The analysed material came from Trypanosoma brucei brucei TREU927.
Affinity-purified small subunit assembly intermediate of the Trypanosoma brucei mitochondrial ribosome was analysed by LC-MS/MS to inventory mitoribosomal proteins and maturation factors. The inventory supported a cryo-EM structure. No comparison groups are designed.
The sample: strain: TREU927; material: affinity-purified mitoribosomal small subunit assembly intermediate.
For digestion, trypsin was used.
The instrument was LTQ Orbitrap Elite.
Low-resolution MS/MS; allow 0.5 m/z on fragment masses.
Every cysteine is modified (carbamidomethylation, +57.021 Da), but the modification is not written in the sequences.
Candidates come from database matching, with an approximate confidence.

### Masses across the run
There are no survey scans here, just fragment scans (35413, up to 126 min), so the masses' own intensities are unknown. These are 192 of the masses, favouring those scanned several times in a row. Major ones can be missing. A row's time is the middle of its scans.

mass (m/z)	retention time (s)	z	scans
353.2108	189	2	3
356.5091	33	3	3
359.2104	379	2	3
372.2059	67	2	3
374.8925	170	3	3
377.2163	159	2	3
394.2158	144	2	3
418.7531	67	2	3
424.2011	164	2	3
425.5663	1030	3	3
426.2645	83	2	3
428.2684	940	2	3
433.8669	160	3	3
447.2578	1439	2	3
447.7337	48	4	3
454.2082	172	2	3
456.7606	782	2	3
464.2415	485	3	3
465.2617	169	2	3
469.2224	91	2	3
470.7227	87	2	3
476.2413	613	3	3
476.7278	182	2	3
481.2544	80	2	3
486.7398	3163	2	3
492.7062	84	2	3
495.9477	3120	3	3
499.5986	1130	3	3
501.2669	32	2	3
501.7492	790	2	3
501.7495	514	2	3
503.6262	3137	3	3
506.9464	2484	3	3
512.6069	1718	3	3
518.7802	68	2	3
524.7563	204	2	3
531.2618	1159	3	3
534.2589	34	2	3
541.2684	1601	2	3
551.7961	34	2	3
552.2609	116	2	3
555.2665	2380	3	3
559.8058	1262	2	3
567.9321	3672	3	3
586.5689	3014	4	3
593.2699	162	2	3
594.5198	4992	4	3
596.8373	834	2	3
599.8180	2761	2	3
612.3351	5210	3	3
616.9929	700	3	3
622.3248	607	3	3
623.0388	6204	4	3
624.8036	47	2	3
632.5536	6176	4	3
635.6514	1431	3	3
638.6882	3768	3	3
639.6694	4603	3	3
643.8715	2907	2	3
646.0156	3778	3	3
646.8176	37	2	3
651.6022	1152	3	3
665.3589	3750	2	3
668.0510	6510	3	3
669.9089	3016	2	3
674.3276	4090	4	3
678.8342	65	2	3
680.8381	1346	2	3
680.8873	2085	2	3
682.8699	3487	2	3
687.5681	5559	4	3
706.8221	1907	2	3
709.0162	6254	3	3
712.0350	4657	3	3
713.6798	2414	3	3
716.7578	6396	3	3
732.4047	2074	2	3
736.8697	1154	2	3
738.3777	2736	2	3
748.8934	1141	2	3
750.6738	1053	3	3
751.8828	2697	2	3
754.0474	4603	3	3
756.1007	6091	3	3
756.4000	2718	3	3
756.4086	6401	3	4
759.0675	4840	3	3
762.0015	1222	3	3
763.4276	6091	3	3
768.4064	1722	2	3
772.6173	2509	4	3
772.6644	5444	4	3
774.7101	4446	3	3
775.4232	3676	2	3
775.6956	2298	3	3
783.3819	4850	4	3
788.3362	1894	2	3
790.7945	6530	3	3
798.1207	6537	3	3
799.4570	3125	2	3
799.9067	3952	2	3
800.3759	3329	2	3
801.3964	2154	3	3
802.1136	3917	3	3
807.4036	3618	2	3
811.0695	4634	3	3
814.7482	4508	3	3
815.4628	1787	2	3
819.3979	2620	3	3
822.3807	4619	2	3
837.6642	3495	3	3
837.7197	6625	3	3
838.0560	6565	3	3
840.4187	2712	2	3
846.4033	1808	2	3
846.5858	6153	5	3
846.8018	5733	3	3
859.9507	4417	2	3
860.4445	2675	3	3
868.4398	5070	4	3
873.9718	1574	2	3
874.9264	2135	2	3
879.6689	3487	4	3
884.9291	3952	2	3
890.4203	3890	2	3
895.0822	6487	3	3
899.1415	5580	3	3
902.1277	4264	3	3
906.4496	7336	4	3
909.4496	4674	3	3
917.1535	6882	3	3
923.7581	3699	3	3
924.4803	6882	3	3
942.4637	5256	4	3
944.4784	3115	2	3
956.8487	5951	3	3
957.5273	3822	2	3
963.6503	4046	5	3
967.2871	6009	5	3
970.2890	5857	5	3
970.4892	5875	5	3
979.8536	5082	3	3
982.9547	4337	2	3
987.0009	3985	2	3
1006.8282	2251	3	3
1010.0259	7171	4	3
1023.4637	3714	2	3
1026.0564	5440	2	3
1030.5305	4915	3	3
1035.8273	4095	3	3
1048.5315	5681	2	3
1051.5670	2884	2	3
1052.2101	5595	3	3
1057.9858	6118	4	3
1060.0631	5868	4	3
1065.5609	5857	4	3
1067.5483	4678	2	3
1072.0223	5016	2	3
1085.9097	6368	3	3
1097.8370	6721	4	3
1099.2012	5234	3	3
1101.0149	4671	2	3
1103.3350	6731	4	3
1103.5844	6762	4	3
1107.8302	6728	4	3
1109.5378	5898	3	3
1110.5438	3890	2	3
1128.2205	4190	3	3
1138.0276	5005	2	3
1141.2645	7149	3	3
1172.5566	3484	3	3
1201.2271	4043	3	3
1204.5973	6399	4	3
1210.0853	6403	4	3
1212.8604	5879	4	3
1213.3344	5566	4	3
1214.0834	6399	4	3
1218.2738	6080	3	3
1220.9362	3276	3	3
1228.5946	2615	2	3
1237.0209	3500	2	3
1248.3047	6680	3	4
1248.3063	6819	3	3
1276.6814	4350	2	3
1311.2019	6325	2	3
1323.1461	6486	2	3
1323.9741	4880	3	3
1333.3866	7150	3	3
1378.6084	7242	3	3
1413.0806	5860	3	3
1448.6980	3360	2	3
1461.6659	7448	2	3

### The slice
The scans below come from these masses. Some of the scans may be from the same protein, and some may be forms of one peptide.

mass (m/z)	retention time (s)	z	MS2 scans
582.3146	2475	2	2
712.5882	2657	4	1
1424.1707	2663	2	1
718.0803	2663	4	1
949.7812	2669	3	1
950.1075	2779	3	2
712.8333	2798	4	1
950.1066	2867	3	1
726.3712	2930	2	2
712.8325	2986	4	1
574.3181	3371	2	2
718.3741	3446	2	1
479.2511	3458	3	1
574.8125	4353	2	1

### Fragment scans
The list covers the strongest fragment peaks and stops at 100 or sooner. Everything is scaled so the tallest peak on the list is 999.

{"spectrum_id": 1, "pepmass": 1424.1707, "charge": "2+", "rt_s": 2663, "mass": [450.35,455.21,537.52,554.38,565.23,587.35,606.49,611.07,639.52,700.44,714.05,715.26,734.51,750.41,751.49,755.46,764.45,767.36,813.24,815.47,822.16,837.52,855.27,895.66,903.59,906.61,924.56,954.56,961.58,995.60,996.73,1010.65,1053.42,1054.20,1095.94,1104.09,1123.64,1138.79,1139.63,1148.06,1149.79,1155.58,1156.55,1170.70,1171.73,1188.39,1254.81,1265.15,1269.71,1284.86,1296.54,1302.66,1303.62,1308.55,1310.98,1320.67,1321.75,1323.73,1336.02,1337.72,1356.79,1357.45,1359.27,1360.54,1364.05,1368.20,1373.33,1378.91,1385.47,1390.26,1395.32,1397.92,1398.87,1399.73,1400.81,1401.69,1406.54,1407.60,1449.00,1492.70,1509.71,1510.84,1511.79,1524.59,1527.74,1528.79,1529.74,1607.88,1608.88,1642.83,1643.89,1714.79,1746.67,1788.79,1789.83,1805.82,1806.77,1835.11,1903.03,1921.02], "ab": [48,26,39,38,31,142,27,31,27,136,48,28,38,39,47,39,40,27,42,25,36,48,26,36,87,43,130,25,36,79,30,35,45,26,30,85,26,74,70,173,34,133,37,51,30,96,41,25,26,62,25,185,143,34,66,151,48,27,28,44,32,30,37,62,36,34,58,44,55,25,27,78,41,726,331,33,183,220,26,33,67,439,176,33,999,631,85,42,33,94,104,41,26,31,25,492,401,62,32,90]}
What it could be: {"LNNLVSTANDYDQPFCASHLHFQR": 0.99}
From: Large ribosomal subunit protein mL43 (Tb04.3I12.430, Q583E5)
Fragment ions: 450.35 [y3]; 455.21 [b4]; 554.38 [b5]; 587.35 [y4]; 700.44 [y5]; 764.45 [y12++]; 837.52 [y6]; 903.59 [y14++]; 906.61 [y7-H2O]; 924.56 [y7]; 995.60 [y8]; 996.73 [y8 13C]; 1104.09 [y18++]; 1155.58 [y9]; 1156.55 [y9 13C]; 1302.66 [y10]; 1320.67 [b12]; 1321.75 [b12 13C]; 1399.73 [y11]; 1400.81 [y11 13C]; 1509.71 [y12-H2O]; 1510.84 [y12-NH3]; 1511.79 [y12-NH3 13C]; 1527.74 [y12]; 1528.79 [y12 13C]; 1642.83 [y13]; 1643.89 [y13 13C]; 1788.79 [y14-NH3]; 1789.83 [y14-NH3 13C]; 1805.82 [y14]; 1806.77 [y14 13C]; 1921.02 [y15]

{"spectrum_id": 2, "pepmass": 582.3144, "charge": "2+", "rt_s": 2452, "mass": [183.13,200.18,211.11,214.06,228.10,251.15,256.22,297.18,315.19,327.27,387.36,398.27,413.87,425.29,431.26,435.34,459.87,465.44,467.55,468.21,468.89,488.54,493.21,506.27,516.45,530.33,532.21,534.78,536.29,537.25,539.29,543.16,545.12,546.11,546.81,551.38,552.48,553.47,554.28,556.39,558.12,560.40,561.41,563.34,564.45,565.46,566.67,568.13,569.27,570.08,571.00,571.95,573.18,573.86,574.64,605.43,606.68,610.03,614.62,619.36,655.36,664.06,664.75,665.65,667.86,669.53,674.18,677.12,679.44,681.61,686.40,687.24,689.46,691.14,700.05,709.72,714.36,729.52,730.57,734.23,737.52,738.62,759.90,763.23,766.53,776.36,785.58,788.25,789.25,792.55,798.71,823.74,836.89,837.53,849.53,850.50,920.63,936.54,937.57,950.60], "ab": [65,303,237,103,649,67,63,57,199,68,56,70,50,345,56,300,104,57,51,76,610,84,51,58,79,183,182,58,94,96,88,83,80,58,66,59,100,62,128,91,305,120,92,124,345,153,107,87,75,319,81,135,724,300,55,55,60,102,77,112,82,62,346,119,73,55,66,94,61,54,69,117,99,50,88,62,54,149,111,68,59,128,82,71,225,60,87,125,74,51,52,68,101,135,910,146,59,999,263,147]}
What it could be: {"NLSPM(ox)GIFLR": 0.85}
From: Large ribosomal subunit protein mL43 (Tb04.3I12.430, Q583E5)
Fragment ions: 200.18 [a2]; 211.11 [b2-NH3]; 228.10 [b2]; 297.18 [b3-H2O]; 315.19 [b3]; 425.29 [y7++]; 435.34 [y3]; 468.89 [y8++]; 530.33 [y4-H2O]; 573.18 [prec-H2O++]; 605.43 [y5]; 729.52 [b7]; 849.53 [y7]; 850.50 [y7 13C]; 936.54 [y8]; 937.57 [y8 13C]

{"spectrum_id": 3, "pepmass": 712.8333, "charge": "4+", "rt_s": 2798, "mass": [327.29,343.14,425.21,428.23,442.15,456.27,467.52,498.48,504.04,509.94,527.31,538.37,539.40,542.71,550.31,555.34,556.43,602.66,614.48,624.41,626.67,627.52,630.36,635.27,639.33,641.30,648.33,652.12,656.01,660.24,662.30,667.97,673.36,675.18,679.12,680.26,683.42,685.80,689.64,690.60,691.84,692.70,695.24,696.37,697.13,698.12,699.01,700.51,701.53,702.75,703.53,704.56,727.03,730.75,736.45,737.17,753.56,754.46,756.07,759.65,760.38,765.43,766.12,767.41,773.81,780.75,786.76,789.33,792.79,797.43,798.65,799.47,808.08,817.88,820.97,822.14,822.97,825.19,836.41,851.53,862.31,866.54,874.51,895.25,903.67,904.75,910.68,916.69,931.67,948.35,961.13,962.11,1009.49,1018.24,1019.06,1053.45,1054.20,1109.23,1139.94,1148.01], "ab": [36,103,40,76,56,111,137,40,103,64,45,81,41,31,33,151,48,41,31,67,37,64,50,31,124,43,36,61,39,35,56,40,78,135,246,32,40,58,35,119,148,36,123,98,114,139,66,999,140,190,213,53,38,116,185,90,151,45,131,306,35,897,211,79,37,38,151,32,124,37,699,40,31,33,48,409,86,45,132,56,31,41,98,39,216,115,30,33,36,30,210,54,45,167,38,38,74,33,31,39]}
What it could be: {"LN(deam)NLVSTANDYDQPFCASHLHFQR": 0.55, "LNN(deam)LVSTANDYDQPFCASHLHFQR": 0.40}
From: Large ribosomal subunit protein mL43 (Tb04.3I12.430, Q583E5)
Fragment ions (top candidate): 343.14 [b3]; 456.27 [b4]; 538.37 [b5-NH3]; 555.34 [b5]; 556.43 [b5 13C]; 679.12 [y16+++]; 700.51 [y5]; 701.53 [y5 13C]; 702.75 [y17+++]; 736.45 [y18+++]; 798.65 [y20+++]; 822.14 [y13++]; 836.41 [y21+++]; 903.67 [y14++]; 961.13 [y15++]; 1018.24 [y16++]

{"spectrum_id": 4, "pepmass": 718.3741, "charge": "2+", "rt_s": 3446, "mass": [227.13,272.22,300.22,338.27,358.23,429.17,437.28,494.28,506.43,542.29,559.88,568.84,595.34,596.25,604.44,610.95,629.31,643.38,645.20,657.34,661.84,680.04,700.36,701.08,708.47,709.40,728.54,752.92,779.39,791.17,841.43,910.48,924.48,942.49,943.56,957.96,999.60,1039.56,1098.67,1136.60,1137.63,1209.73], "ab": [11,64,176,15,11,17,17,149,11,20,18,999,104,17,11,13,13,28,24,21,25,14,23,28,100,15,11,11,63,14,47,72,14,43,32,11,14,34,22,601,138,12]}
What it could be: {"LWPEMAITGVYR": 0.99}
From: Large ribosomal subunit protein mL43 (Tb04.3I12.430, Q583E5)
Fragment ions: 272.22 [a2]; 300.22 [b2]; 437.28 [y3]; 494.28 [y4]; 568.84 [y10++]; 595.34 [y5]; 596.25 [y5 13C]; 657.34 [b5]; 661.84 [y11++]; 700.36 [a6]; 708.47 [y6]; 709.40 [y6 13C]; 779.39 [y7]; 841.43 [b7]; 910.48 [y8]; 924.48 [b8-H2O]; 942.49 [b8]; 943.56 [b8 13C]; 1039.56 [y9]; 1098.67 [b10]; 1136.60 [y10]; 1137.63 [y10 13C]

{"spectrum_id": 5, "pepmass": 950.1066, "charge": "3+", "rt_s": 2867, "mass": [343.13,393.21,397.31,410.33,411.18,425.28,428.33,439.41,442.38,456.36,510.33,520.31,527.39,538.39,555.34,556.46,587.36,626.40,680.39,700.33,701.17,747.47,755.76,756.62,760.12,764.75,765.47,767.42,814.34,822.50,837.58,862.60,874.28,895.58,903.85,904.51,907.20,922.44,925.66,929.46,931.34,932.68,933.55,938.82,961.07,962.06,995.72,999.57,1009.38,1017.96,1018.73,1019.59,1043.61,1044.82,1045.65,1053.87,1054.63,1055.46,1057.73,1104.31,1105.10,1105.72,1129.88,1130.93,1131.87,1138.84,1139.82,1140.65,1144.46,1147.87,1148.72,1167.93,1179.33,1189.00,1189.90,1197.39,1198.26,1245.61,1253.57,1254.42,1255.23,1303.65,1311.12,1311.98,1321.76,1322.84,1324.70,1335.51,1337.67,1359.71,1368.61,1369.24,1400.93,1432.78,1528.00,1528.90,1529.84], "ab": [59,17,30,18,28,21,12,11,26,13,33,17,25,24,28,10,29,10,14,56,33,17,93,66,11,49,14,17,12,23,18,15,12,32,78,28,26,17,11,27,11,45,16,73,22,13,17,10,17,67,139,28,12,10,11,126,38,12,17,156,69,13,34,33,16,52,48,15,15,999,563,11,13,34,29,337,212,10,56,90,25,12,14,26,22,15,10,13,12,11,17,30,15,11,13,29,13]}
What it could be: {"LNN(deam)LVSTANDYDQPFCASHLHFQR": 0.75, "LN(deam)NLVSTANDYDQPFCASHLHFQR": 0.20}
From: Large ribosomal subunit protein mL43 (Tb04.3I12.430, Q583E5)
Fragment ions (top candidate): 343.13 [b3]; 555.34 [b5]; 556.46 [b5 13C]; 587.36 [y4]; 755.76 [y12-H2O++ or y12-NH3++]; 961.07 [y15++]; 1017.96 [y16++]; 1053.87 [y17++]; 1104.31 [y18++]; 1147.87 [y19++]; 1197.39 [y20++]; 1253.57 [y21++]; 1321.76 [b12]; 1322.84 [b12 13C]

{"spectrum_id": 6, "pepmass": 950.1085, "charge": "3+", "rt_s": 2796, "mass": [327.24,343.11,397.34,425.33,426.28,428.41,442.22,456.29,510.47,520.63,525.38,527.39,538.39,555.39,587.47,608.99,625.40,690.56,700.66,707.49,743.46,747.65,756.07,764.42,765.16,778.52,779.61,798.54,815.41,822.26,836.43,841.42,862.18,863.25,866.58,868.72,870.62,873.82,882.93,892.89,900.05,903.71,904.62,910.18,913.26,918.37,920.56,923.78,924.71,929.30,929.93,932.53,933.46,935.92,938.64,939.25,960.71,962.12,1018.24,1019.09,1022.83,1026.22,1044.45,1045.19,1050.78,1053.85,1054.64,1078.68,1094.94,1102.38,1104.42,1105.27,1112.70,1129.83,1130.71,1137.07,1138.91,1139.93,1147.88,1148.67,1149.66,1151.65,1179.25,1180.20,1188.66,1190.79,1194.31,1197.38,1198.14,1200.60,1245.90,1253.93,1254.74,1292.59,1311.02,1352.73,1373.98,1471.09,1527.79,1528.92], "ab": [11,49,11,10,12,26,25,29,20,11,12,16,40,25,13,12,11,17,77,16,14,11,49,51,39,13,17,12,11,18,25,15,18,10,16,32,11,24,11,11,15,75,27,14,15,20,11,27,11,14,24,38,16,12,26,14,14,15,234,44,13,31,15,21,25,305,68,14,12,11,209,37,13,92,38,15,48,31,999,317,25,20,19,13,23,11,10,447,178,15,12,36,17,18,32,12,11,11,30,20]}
Against scan 1, the neutral mass is about 0.98 Da heavier. The peaks in common include scan 1's y12, y12++, y14++ and y18++.
What it could be: {"LNN(deam)LVSTANDYDQPFCASHLHFQR": 0.60, "LN(deam)NLVSTANDYDQPFCASHLHFQR": 0.30}
From: Large ribosomal subunit protein mL43 (Tb04.3I12.430, Q583E5)
Fragment ions (top candidate): 343.11 [b3]; 456.29 [b4]; 538.39 [b5-NH3]; 555.39 [b5]; 764.42 [y12++]; 903.71 [y14++]; 1018.24 [y16++]; 1053.85 [y17++]; 1104.42 [y18++]; 1147.88 [y19++]; 1197.38 [y20++]; 1253.93 [y21++]; 1311.02 [y22++]; 1527.79 [y12]; 1528.92 [y12 13C]

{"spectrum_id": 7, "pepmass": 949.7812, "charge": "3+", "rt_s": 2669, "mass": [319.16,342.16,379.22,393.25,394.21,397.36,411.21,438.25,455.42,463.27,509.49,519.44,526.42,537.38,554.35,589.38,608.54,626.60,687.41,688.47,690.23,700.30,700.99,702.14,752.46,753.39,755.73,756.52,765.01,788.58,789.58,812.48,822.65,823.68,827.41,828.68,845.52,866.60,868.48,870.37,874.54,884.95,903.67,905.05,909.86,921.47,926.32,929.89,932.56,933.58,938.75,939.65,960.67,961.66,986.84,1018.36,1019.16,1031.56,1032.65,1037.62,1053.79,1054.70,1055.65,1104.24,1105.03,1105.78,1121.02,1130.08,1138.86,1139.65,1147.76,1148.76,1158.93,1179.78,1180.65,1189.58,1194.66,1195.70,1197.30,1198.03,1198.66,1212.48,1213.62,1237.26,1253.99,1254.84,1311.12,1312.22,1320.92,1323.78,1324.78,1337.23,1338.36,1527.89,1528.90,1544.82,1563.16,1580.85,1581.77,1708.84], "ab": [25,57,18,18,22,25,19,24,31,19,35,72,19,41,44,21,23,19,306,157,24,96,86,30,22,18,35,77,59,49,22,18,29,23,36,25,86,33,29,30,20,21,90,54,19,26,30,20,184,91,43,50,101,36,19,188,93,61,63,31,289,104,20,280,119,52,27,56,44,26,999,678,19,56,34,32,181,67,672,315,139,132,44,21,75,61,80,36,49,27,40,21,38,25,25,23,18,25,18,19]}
Same neutral mass as scan 1, at another charge and at about the same time. The peaks in common include scan 1's b5, y5, y14++ and y18++.
What it could be: {"LNNLVSTANDYDQPFCASHLHFQR": 0.90}
From: Large ribosomal subunit protein mL43 (Tb04.3I12.430, Q583E5)
Fragment ions: 342.16 [b3]; 438.25 [b4-NH3]; 537.38 [b5-NH3]; 554.35 [b5]; 700.30 [y5]; 903.67 [y14++]; 960.67 [y15++]; 1018.36 [y16++]; 1053.79 [y17++]; 1104.24 [y18++]; 1147.76 [y19++]; 1197.30 [y20++]; 1337.23 [b23++]

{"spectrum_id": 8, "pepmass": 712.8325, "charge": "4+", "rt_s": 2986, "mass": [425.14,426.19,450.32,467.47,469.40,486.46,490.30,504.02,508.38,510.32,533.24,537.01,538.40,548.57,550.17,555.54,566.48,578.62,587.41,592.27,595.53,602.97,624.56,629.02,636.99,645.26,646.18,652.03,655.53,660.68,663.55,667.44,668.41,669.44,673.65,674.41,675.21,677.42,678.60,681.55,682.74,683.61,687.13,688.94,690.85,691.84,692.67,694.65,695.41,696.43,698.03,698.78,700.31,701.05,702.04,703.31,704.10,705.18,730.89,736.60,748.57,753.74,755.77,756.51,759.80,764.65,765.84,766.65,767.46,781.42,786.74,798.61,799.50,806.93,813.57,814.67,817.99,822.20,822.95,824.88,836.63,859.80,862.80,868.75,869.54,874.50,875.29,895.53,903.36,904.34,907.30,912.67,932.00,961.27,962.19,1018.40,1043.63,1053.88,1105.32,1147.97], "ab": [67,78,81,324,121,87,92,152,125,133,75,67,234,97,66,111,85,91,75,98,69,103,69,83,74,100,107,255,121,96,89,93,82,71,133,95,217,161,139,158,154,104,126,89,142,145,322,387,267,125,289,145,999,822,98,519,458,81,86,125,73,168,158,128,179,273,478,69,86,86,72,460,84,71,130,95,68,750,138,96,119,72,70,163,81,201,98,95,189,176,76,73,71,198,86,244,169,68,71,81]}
What it could be: {"LNNLVSTAN(deam)DYDQPFCASHLHFQR": 0.20, "LNNLVSTANDYDQ(deam)PFCASHLHFQR": 0.10, "LN(deam)NLVSTANDYDQPFCASHLHFQR": 0.10, "LNN(deam)LVSTANDYDQPFCASHLHFQR": 0.05}
From: Large ribosomal subunit protein mL43 (Tb04.3I12.430, Q583E5), if the peptide is right
Fragment ions (top candidate): 450.32 [y3]; 587.41 [y4]; 700.31 [y5]; 703.31 [y17+++]; 764.65 [y12++]; 765.84 [y19+++]; 822.20 [y13++]; 903.36 [y14++]; 961.27 [y15++]; 1018.40 [y16++]; 1043.63 [b10]; 1053.88 [y17++]; 1147.97 [y19++]

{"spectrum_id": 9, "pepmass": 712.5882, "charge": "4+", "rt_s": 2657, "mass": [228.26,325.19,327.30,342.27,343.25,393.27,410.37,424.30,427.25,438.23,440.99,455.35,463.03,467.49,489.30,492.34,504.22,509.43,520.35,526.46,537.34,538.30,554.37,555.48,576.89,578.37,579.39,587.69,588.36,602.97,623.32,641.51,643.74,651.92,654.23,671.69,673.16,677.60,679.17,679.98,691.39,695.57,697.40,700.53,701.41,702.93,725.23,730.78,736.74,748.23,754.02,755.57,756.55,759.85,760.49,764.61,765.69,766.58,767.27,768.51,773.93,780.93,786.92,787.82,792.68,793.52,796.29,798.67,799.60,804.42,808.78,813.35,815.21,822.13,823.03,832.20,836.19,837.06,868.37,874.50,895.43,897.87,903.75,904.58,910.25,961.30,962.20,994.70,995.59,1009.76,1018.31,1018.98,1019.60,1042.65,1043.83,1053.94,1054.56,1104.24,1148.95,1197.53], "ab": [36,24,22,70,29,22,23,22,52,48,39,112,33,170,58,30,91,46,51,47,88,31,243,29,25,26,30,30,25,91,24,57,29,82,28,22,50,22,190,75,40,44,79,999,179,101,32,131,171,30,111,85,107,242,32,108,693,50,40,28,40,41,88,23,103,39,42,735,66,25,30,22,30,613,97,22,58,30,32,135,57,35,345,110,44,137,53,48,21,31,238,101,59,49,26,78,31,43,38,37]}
Same neutral mass as scan 7, at another charge and at about the same time. Shared peaks include that scan's b3, b5, y5, y14++ and y16++.
What it could be: {"LNNLVSTANDYDQPFCASHLHFQR": 0.99}
From: Large ribosomal subunit protein mL43 (Tb04.3I12.430, Q583E5)
Fragment ions: 228.26 [b2]; 342.27 [b3]; 455.35 [b4]; 537.34 [b5-NH3]; 538.30 [b5-NH3 13C]; 554.37 [b5]; 555.48 [b5 13C]; 602.97 [y14+++]; 641.51 [b6]; 651.92 [y10++ or b12-H2O++]; 679.17 [y16+++]; 700.53 [y5]; 701.41 [y5 13C]; 702.93 [y17+++]; 736.74 [y18+++]; 755.57 [y12-H2O++]; 764.61 [y12++ or b14-H2O++]; 765.69 [y19+++]; 798.67 [y20+++]; 822.13 [y13++]; 874.50 [y22+++]; 903.75 [y14++]; 961.30 [y15++]; 1018.31 [y16++]; 1042.65 [b10]; 1043.83 [b10 13C]

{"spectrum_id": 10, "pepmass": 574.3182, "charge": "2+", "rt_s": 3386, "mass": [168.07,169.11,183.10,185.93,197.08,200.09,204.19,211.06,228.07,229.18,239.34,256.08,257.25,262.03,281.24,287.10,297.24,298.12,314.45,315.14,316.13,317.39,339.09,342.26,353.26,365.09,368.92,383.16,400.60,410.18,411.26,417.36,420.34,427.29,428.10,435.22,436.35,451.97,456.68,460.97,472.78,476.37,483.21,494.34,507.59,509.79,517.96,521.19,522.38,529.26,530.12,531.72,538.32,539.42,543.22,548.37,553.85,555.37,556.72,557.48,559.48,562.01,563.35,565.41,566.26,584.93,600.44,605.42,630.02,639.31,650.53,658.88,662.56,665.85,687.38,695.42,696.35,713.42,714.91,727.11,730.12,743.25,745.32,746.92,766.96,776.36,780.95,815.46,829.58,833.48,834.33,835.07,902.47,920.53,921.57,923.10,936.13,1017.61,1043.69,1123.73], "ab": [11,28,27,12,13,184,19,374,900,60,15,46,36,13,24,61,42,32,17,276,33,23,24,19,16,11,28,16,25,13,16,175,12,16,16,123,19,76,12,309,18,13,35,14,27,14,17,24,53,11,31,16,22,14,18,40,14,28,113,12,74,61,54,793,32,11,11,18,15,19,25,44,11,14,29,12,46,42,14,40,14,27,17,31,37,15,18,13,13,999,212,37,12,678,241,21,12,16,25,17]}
Relative to scan 2, the neutral mass is about 15.99 Da lighter. The peaks in common include that scan's b2, b3 and y3. Moved by the same mass, divided by the ion's charge: scan 2's b7 to 713.42, y7 to 833.48, y7++ to 417.36, y8 to 920.53, y8++ to 460.97.
What it could be: {"NLSPMGIFLR": 0.99}
From: Large ribosomal subunit protein mL43 (Tb04.3I12.430, Q583E5)
Fragment ions: 200.09 [a2]; 211.06 [b2-NH3]; 228.07 [b2]; 287.10 [a3]; 297.24 [b3-H2O]; 315.14 [b3]; 417.36 [y7++]; 435.22 [y3]; 436.35 [y3 13C]; 460.97 [y8++]; 548.37 [y4]; 565.41 [prec-H2O++]; 696.35 [b7-NH3]; 713.42 [b7]; 833.48 [y7]; 834.33 [y7 13C]; 920.53 [y8]; 921.57 [y8 13C]

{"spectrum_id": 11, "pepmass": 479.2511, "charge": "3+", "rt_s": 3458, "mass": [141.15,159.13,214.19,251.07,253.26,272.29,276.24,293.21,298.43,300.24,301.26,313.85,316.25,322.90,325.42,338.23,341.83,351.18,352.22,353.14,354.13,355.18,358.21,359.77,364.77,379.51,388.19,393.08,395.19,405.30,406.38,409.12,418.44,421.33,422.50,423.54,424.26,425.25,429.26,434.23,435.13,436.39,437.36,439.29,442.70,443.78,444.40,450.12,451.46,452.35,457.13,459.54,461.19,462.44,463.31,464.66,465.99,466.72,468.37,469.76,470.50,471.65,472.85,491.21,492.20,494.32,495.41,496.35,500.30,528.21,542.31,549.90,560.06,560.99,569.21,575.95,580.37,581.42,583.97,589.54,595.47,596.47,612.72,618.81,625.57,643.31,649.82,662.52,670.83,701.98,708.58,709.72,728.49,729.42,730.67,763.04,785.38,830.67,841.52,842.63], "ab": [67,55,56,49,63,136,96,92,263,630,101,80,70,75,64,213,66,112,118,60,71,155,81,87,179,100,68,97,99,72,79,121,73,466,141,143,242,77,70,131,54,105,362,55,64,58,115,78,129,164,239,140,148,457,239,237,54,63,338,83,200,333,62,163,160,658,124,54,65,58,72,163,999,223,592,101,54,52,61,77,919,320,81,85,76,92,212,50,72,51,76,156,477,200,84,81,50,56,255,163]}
Same neutral mass as scan 4, in a different charge state and at about the same time. Shared peaks include that scan's b2, b7, y3, y4, y5, y6 and y10++.
What it could be: {"LWPEMAITGVYR": 0.99}
From: Large ribosomal subunit protein mL43 (Tb04.3I12.430, Q583E5)
Fragment ions: 159.13 [imm W]; 272.29 [a2]; 298.43 [y5++]; 300.24 [b2]; 338.23 [y2]; 364.77 [b6++]; 421.33 [b7++]; 437.36 [y3]; 471.65 [b8++]; 494.32 [y4]; 495.41 [y4 13C]; 500.30 [b9++]; 549.90 [b10++]; 569.21 [y10++]; 595.47 [y5]; 596.47 [y5 13C]; 708.58 [y6]; 728.49 [b6]; 729.42 [b6 13C]; 841.52 [b7]; 842.63 [b7 13C]

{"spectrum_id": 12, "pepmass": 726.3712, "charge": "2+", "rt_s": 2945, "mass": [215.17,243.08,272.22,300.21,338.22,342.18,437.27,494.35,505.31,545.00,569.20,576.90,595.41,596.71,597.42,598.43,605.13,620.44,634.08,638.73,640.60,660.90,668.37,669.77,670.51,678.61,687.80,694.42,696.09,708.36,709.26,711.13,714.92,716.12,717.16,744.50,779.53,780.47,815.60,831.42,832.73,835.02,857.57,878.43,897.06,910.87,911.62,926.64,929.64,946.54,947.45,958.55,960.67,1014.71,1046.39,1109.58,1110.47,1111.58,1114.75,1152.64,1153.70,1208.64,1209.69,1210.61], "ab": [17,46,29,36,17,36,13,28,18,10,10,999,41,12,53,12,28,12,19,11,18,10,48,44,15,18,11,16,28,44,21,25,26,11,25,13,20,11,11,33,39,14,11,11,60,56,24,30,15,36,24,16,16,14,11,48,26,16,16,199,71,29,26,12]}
Compared with scan 4, this peptide measures about 15.99 Da heavier. Shared peaks include scan 4's b2, y4, y5, y6 and y7. Moved by the same mass, divided by the ion's charge: scan 4's b8 to 958.55, y8 to 926.64, y10 to 1152.64, y10++ to 576.90.
What it could be: {"LWPEM(ox)AITGVYR": 0.99}
From: Large ribosomal subunit protein mL43 (Tb04.3I12.430, Q583E5)
Fragment ions: 272.22 [a2]; 300.21 [b2]; 494.35 [y4]; 576.90 [y10++]; 595.41 [y5]; 708.36 [y6]; 709.26 [y6 13C]; 779.53 [y7]; 780.47 [y7 13C]; 926.64 [y8]; 958.55 [b8]; 1152.64 [y10]; 1153.70 [y10 13C]

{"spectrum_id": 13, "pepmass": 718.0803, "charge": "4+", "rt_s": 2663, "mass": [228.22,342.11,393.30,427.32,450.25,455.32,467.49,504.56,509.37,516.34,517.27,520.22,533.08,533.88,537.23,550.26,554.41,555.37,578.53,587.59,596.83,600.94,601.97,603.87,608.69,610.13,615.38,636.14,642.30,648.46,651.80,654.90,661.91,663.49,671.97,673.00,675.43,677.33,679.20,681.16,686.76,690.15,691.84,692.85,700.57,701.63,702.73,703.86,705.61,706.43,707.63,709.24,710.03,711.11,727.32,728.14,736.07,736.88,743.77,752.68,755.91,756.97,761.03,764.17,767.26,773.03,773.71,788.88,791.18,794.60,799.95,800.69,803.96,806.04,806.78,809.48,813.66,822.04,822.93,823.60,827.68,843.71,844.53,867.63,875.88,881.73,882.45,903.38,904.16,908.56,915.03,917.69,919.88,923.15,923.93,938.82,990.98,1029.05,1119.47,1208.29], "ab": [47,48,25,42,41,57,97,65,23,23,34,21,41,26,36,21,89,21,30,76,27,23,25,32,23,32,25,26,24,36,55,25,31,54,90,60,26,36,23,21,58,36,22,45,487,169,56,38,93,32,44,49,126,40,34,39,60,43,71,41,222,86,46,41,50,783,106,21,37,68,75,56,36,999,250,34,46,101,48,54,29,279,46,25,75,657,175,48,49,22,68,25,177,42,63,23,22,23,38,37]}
Against scan 1, this peptide measures about 21.97 Da heavier. The peaks in common include scan 1's b4, b5, y4 and y5.
What it could be: {"LNNLVSTANDYDQPFCASHLHFQR plus a sodium ion in place of a proton (+21.982 Da), site not determined": 0.90}
From: Large ribosomal subunit protein mL43 (Tb04.3I12.430, Q583E5)
Fragment ions: 228.22 [b2]; 455.32 [b4]; 554.41 [b5]; 555.37 [b5 13C]; 587.59 [y4]; 671.97 [b12++]; 700.57 [y5]; 701.63 [y5 13C]; 773.03 [y19+++]; 806.04 [y20+++]; 822.04 [y13++]; 843.71 [y21+++]; 881.73 [y22+++]; 919.88 [y23+++]

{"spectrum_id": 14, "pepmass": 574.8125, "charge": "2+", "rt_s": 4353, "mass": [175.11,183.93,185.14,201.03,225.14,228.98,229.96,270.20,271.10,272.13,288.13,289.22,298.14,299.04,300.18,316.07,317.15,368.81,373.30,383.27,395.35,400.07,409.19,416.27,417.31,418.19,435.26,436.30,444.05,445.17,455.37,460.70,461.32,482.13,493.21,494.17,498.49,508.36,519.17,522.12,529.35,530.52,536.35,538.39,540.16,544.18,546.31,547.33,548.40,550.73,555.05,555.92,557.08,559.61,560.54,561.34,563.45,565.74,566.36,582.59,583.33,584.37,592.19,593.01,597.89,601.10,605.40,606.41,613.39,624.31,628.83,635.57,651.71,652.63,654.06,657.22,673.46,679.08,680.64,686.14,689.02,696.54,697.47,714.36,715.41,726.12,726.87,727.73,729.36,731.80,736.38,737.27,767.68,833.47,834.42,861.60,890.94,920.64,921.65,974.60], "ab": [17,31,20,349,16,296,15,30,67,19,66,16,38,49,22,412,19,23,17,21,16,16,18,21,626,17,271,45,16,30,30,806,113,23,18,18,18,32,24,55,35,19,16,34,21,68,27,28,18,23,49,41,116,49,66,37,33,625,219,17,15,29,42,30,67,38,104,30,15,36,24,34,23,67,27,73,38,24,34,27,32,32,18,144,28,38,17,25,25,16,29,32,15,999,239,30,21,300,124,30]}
Against scan 10, this peptide measures about 0.99 Da heavier. Recurring here: scan 10's y3, y7, y8 and y8++.
What it could be: {"N(deam)LSPMGIFLR": 0.98}
From: Large ribosomal subunit protein mL43 (Tb04.3I12.430, Q583E5)
Fragment ions: 201.03 [a2]; 228.98 [b2]; 270.20 [y2-H2O]; 298.14 [b3-H2O]; 299.04 [b3-NH3]; 316.07 [b3]; 417.31 [y7++ or y3-H2O]; 435.26 [y3]; 436.30 [y3 13C]; 460.70 [y8++]; 544.18 [b5]; 565.74 [prec-H2O++]; 601.10 [b6]; 605.40 [y5]; 606.41 [y5 13C]; 714.36 [b7]; 715.41 [b7 13C]; 736.38 [y6]; 833.47 [y7]; 834.42 [y7 13C]; 920.64 [y8]; 921.65 [y8 13C]; 974.60 [b9]

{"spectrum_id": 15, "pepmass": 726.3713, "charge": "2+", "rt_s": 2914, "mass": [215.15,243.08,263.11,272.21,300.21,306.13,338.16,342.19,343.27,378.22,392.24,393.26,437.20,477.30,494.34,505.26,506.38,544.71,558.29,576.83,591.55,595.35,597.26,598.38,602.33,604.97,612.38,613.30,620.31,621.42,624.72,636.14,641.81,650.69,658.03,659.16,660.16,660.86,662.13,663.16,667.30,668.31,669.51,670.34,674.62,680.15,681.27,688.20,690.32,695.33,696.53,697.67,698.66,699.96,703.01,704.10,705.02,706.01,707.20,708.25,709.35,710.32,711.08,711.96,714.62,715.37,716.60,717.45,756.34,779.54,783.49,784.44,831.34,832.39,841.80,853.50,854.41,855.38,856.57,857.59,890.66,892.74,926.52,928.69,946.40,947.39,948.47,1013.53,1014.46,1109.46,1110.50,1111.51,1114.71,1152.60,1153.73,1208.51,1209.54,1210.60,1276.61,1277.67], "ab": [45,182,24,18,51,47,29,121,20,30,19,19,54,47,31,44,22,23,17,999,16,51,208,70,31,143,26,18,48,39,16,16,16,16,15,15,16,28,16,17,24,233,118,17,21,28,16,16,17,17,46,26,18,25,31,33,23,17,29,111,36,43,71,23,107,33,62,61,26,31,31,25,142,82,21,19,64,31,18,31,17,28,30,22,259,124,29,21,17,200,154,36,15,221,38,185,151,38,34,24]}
Same precursor as scan 12. The peaks in common include scan 12's b2, y4, y5, y6, y7, y8, y10 and y10++.
What it could be: {"LWPEM(ox)AITGVYR": 0.99}
From: Large ribosomal subunit protein mL43 (Tb04.3I12.430, Q583E5)
Fragment ions: 300.21 [b2]; 338.16 [y2]; 437.20 [y3]; 477.30 [y4-NH3]; 494.34 [y4]; 576.83 [y10++]; 595.35 [y5]; 708.25 [y6]; 709.35 [y6 13C]; 779.54 [y7]; 857.59 [b7]; 926.52 [y8]; 1152.60 [y10]; 1153.73 [y10 13C]

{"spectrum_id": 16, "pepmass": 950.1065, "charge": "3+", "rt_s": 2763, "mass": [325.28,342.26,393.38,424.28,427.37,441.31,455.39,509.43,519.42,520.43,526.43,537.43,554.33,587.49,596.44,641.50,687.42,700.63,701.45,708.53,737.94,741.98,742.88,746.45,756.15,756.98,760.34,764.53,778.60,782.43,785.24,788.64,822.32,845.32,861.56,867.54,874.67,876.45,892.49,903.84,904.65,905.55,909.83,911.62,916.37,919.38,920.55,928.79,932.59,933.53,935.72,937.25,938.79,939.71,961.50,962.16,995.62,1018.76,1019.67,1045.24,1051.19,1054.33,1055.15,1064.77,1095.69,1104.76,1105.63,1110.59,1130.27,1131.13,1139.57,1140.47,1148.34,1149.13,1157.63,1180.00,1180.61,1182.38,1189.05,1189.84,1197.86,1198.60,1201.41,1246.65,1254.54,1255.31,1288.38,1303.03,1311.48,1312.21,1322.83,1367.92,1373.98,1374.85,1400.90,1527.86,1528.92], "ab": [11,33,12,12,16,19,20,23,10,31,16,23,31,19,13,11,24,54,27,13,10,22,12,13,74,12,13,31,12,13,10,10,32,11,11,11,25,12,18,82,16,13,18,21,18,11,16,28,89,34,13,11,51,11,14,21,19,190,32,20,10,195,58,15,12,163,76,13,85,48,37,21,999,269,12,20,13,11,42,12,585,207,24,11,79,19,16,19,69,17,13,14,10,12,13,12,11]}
Against scan 1, the neutral mass is about 0.97 Da heavier. The peaks in common include that scan's b4, b5 and y14++.
What it could be: {"LNNLVSTANDYDQPFCASHLHFQ(deam)R": 0.70, "LNNLVSTANDYDQ(deam)PFCASHLHFQR": 0.05}
From: Large ribosomal subunit protein mL43 (Tb04.3I12.430, Q583E5), if the peptide is right
Fragment ions (top candidate): 342.26 [b3]; 455.39 [b4]; 537.43 [b5-NH3]; 554.33 [b5]; 764.53 [b14-H2O++]; 822.32 [y13++]; 874.67 [y22+++]; 903.84 [y14++]; 1018.76 [y16++]; 1054.33 [y17++]; 1104.76 [y18++]; 1148.34 [y19++]; 1197.86 [y20++]; 1311.48 [y22++]

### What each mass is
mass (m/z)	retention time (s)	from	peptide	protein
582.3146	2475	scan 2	NLSPM(ox)GIFLR	Tb04.3I12.430
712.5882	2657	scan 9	LNNLVSTANDYDQPFCASHLHFQR	Tb04.3I12.430
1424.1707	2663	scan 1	LNNLVSTANDYDQPFCASHLHFQR	Tb04.3I12.430
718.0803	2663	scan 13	LNNLVSTANDYDQPFCASHLHFQR with a sodium ion in place of a proton (+21.982 Da) (unlocalised)	Tb04.3I12.430
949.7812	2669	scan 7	LNNLVSTANDYDQPFCASHLHFQR	Tb04.3I12.430
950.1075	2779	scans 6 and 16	LNNLVSTANDYDQPFCASHLHFQ(deam)R (uncertain)	Tb04.3I12.430, if the peptide is right
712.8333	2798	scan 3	LN(deam)NLVSTANDYDQPFCASHLHFQR (site uncertain)	Tb04.3I12.430
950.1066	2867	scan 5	LNN(deam)LVSTANDYDQPFCASHLHFQR (site uncertain)	Tb04.3I12.430
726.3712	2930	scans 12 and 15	LWPEM(ox)AITGVYR	Tb04.3I12.430
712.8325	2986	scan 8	LNNLVSTAN(deam)DYDQPFCASHLHFQR (only a guess)	Tb04.3I12.430, if the peptide is right
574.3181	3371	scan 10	NLSPMGIFLR	Tb04.3I12.430
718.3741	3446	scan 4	LWPEMAITGVYR	Tb04.3I12.430
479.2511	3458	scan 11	LWPEMAITGVYR	Tb04.3I12.430
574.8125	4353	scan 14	N(deam)LSPMGIFLR	Tb04.3I12.430

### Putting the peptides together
- Scans 1, 2, 3, 4, 5, 6, 7, 9, 10, 11, 12, 13, 14 and 15: 3 peptides of Large ribosomal subunit protein mL43 (Tb04.3I12.430, Q583E5). These scans cover residues 51-62 and 73-106 of its 260 residues. Scans 8 and 16 may belong here too.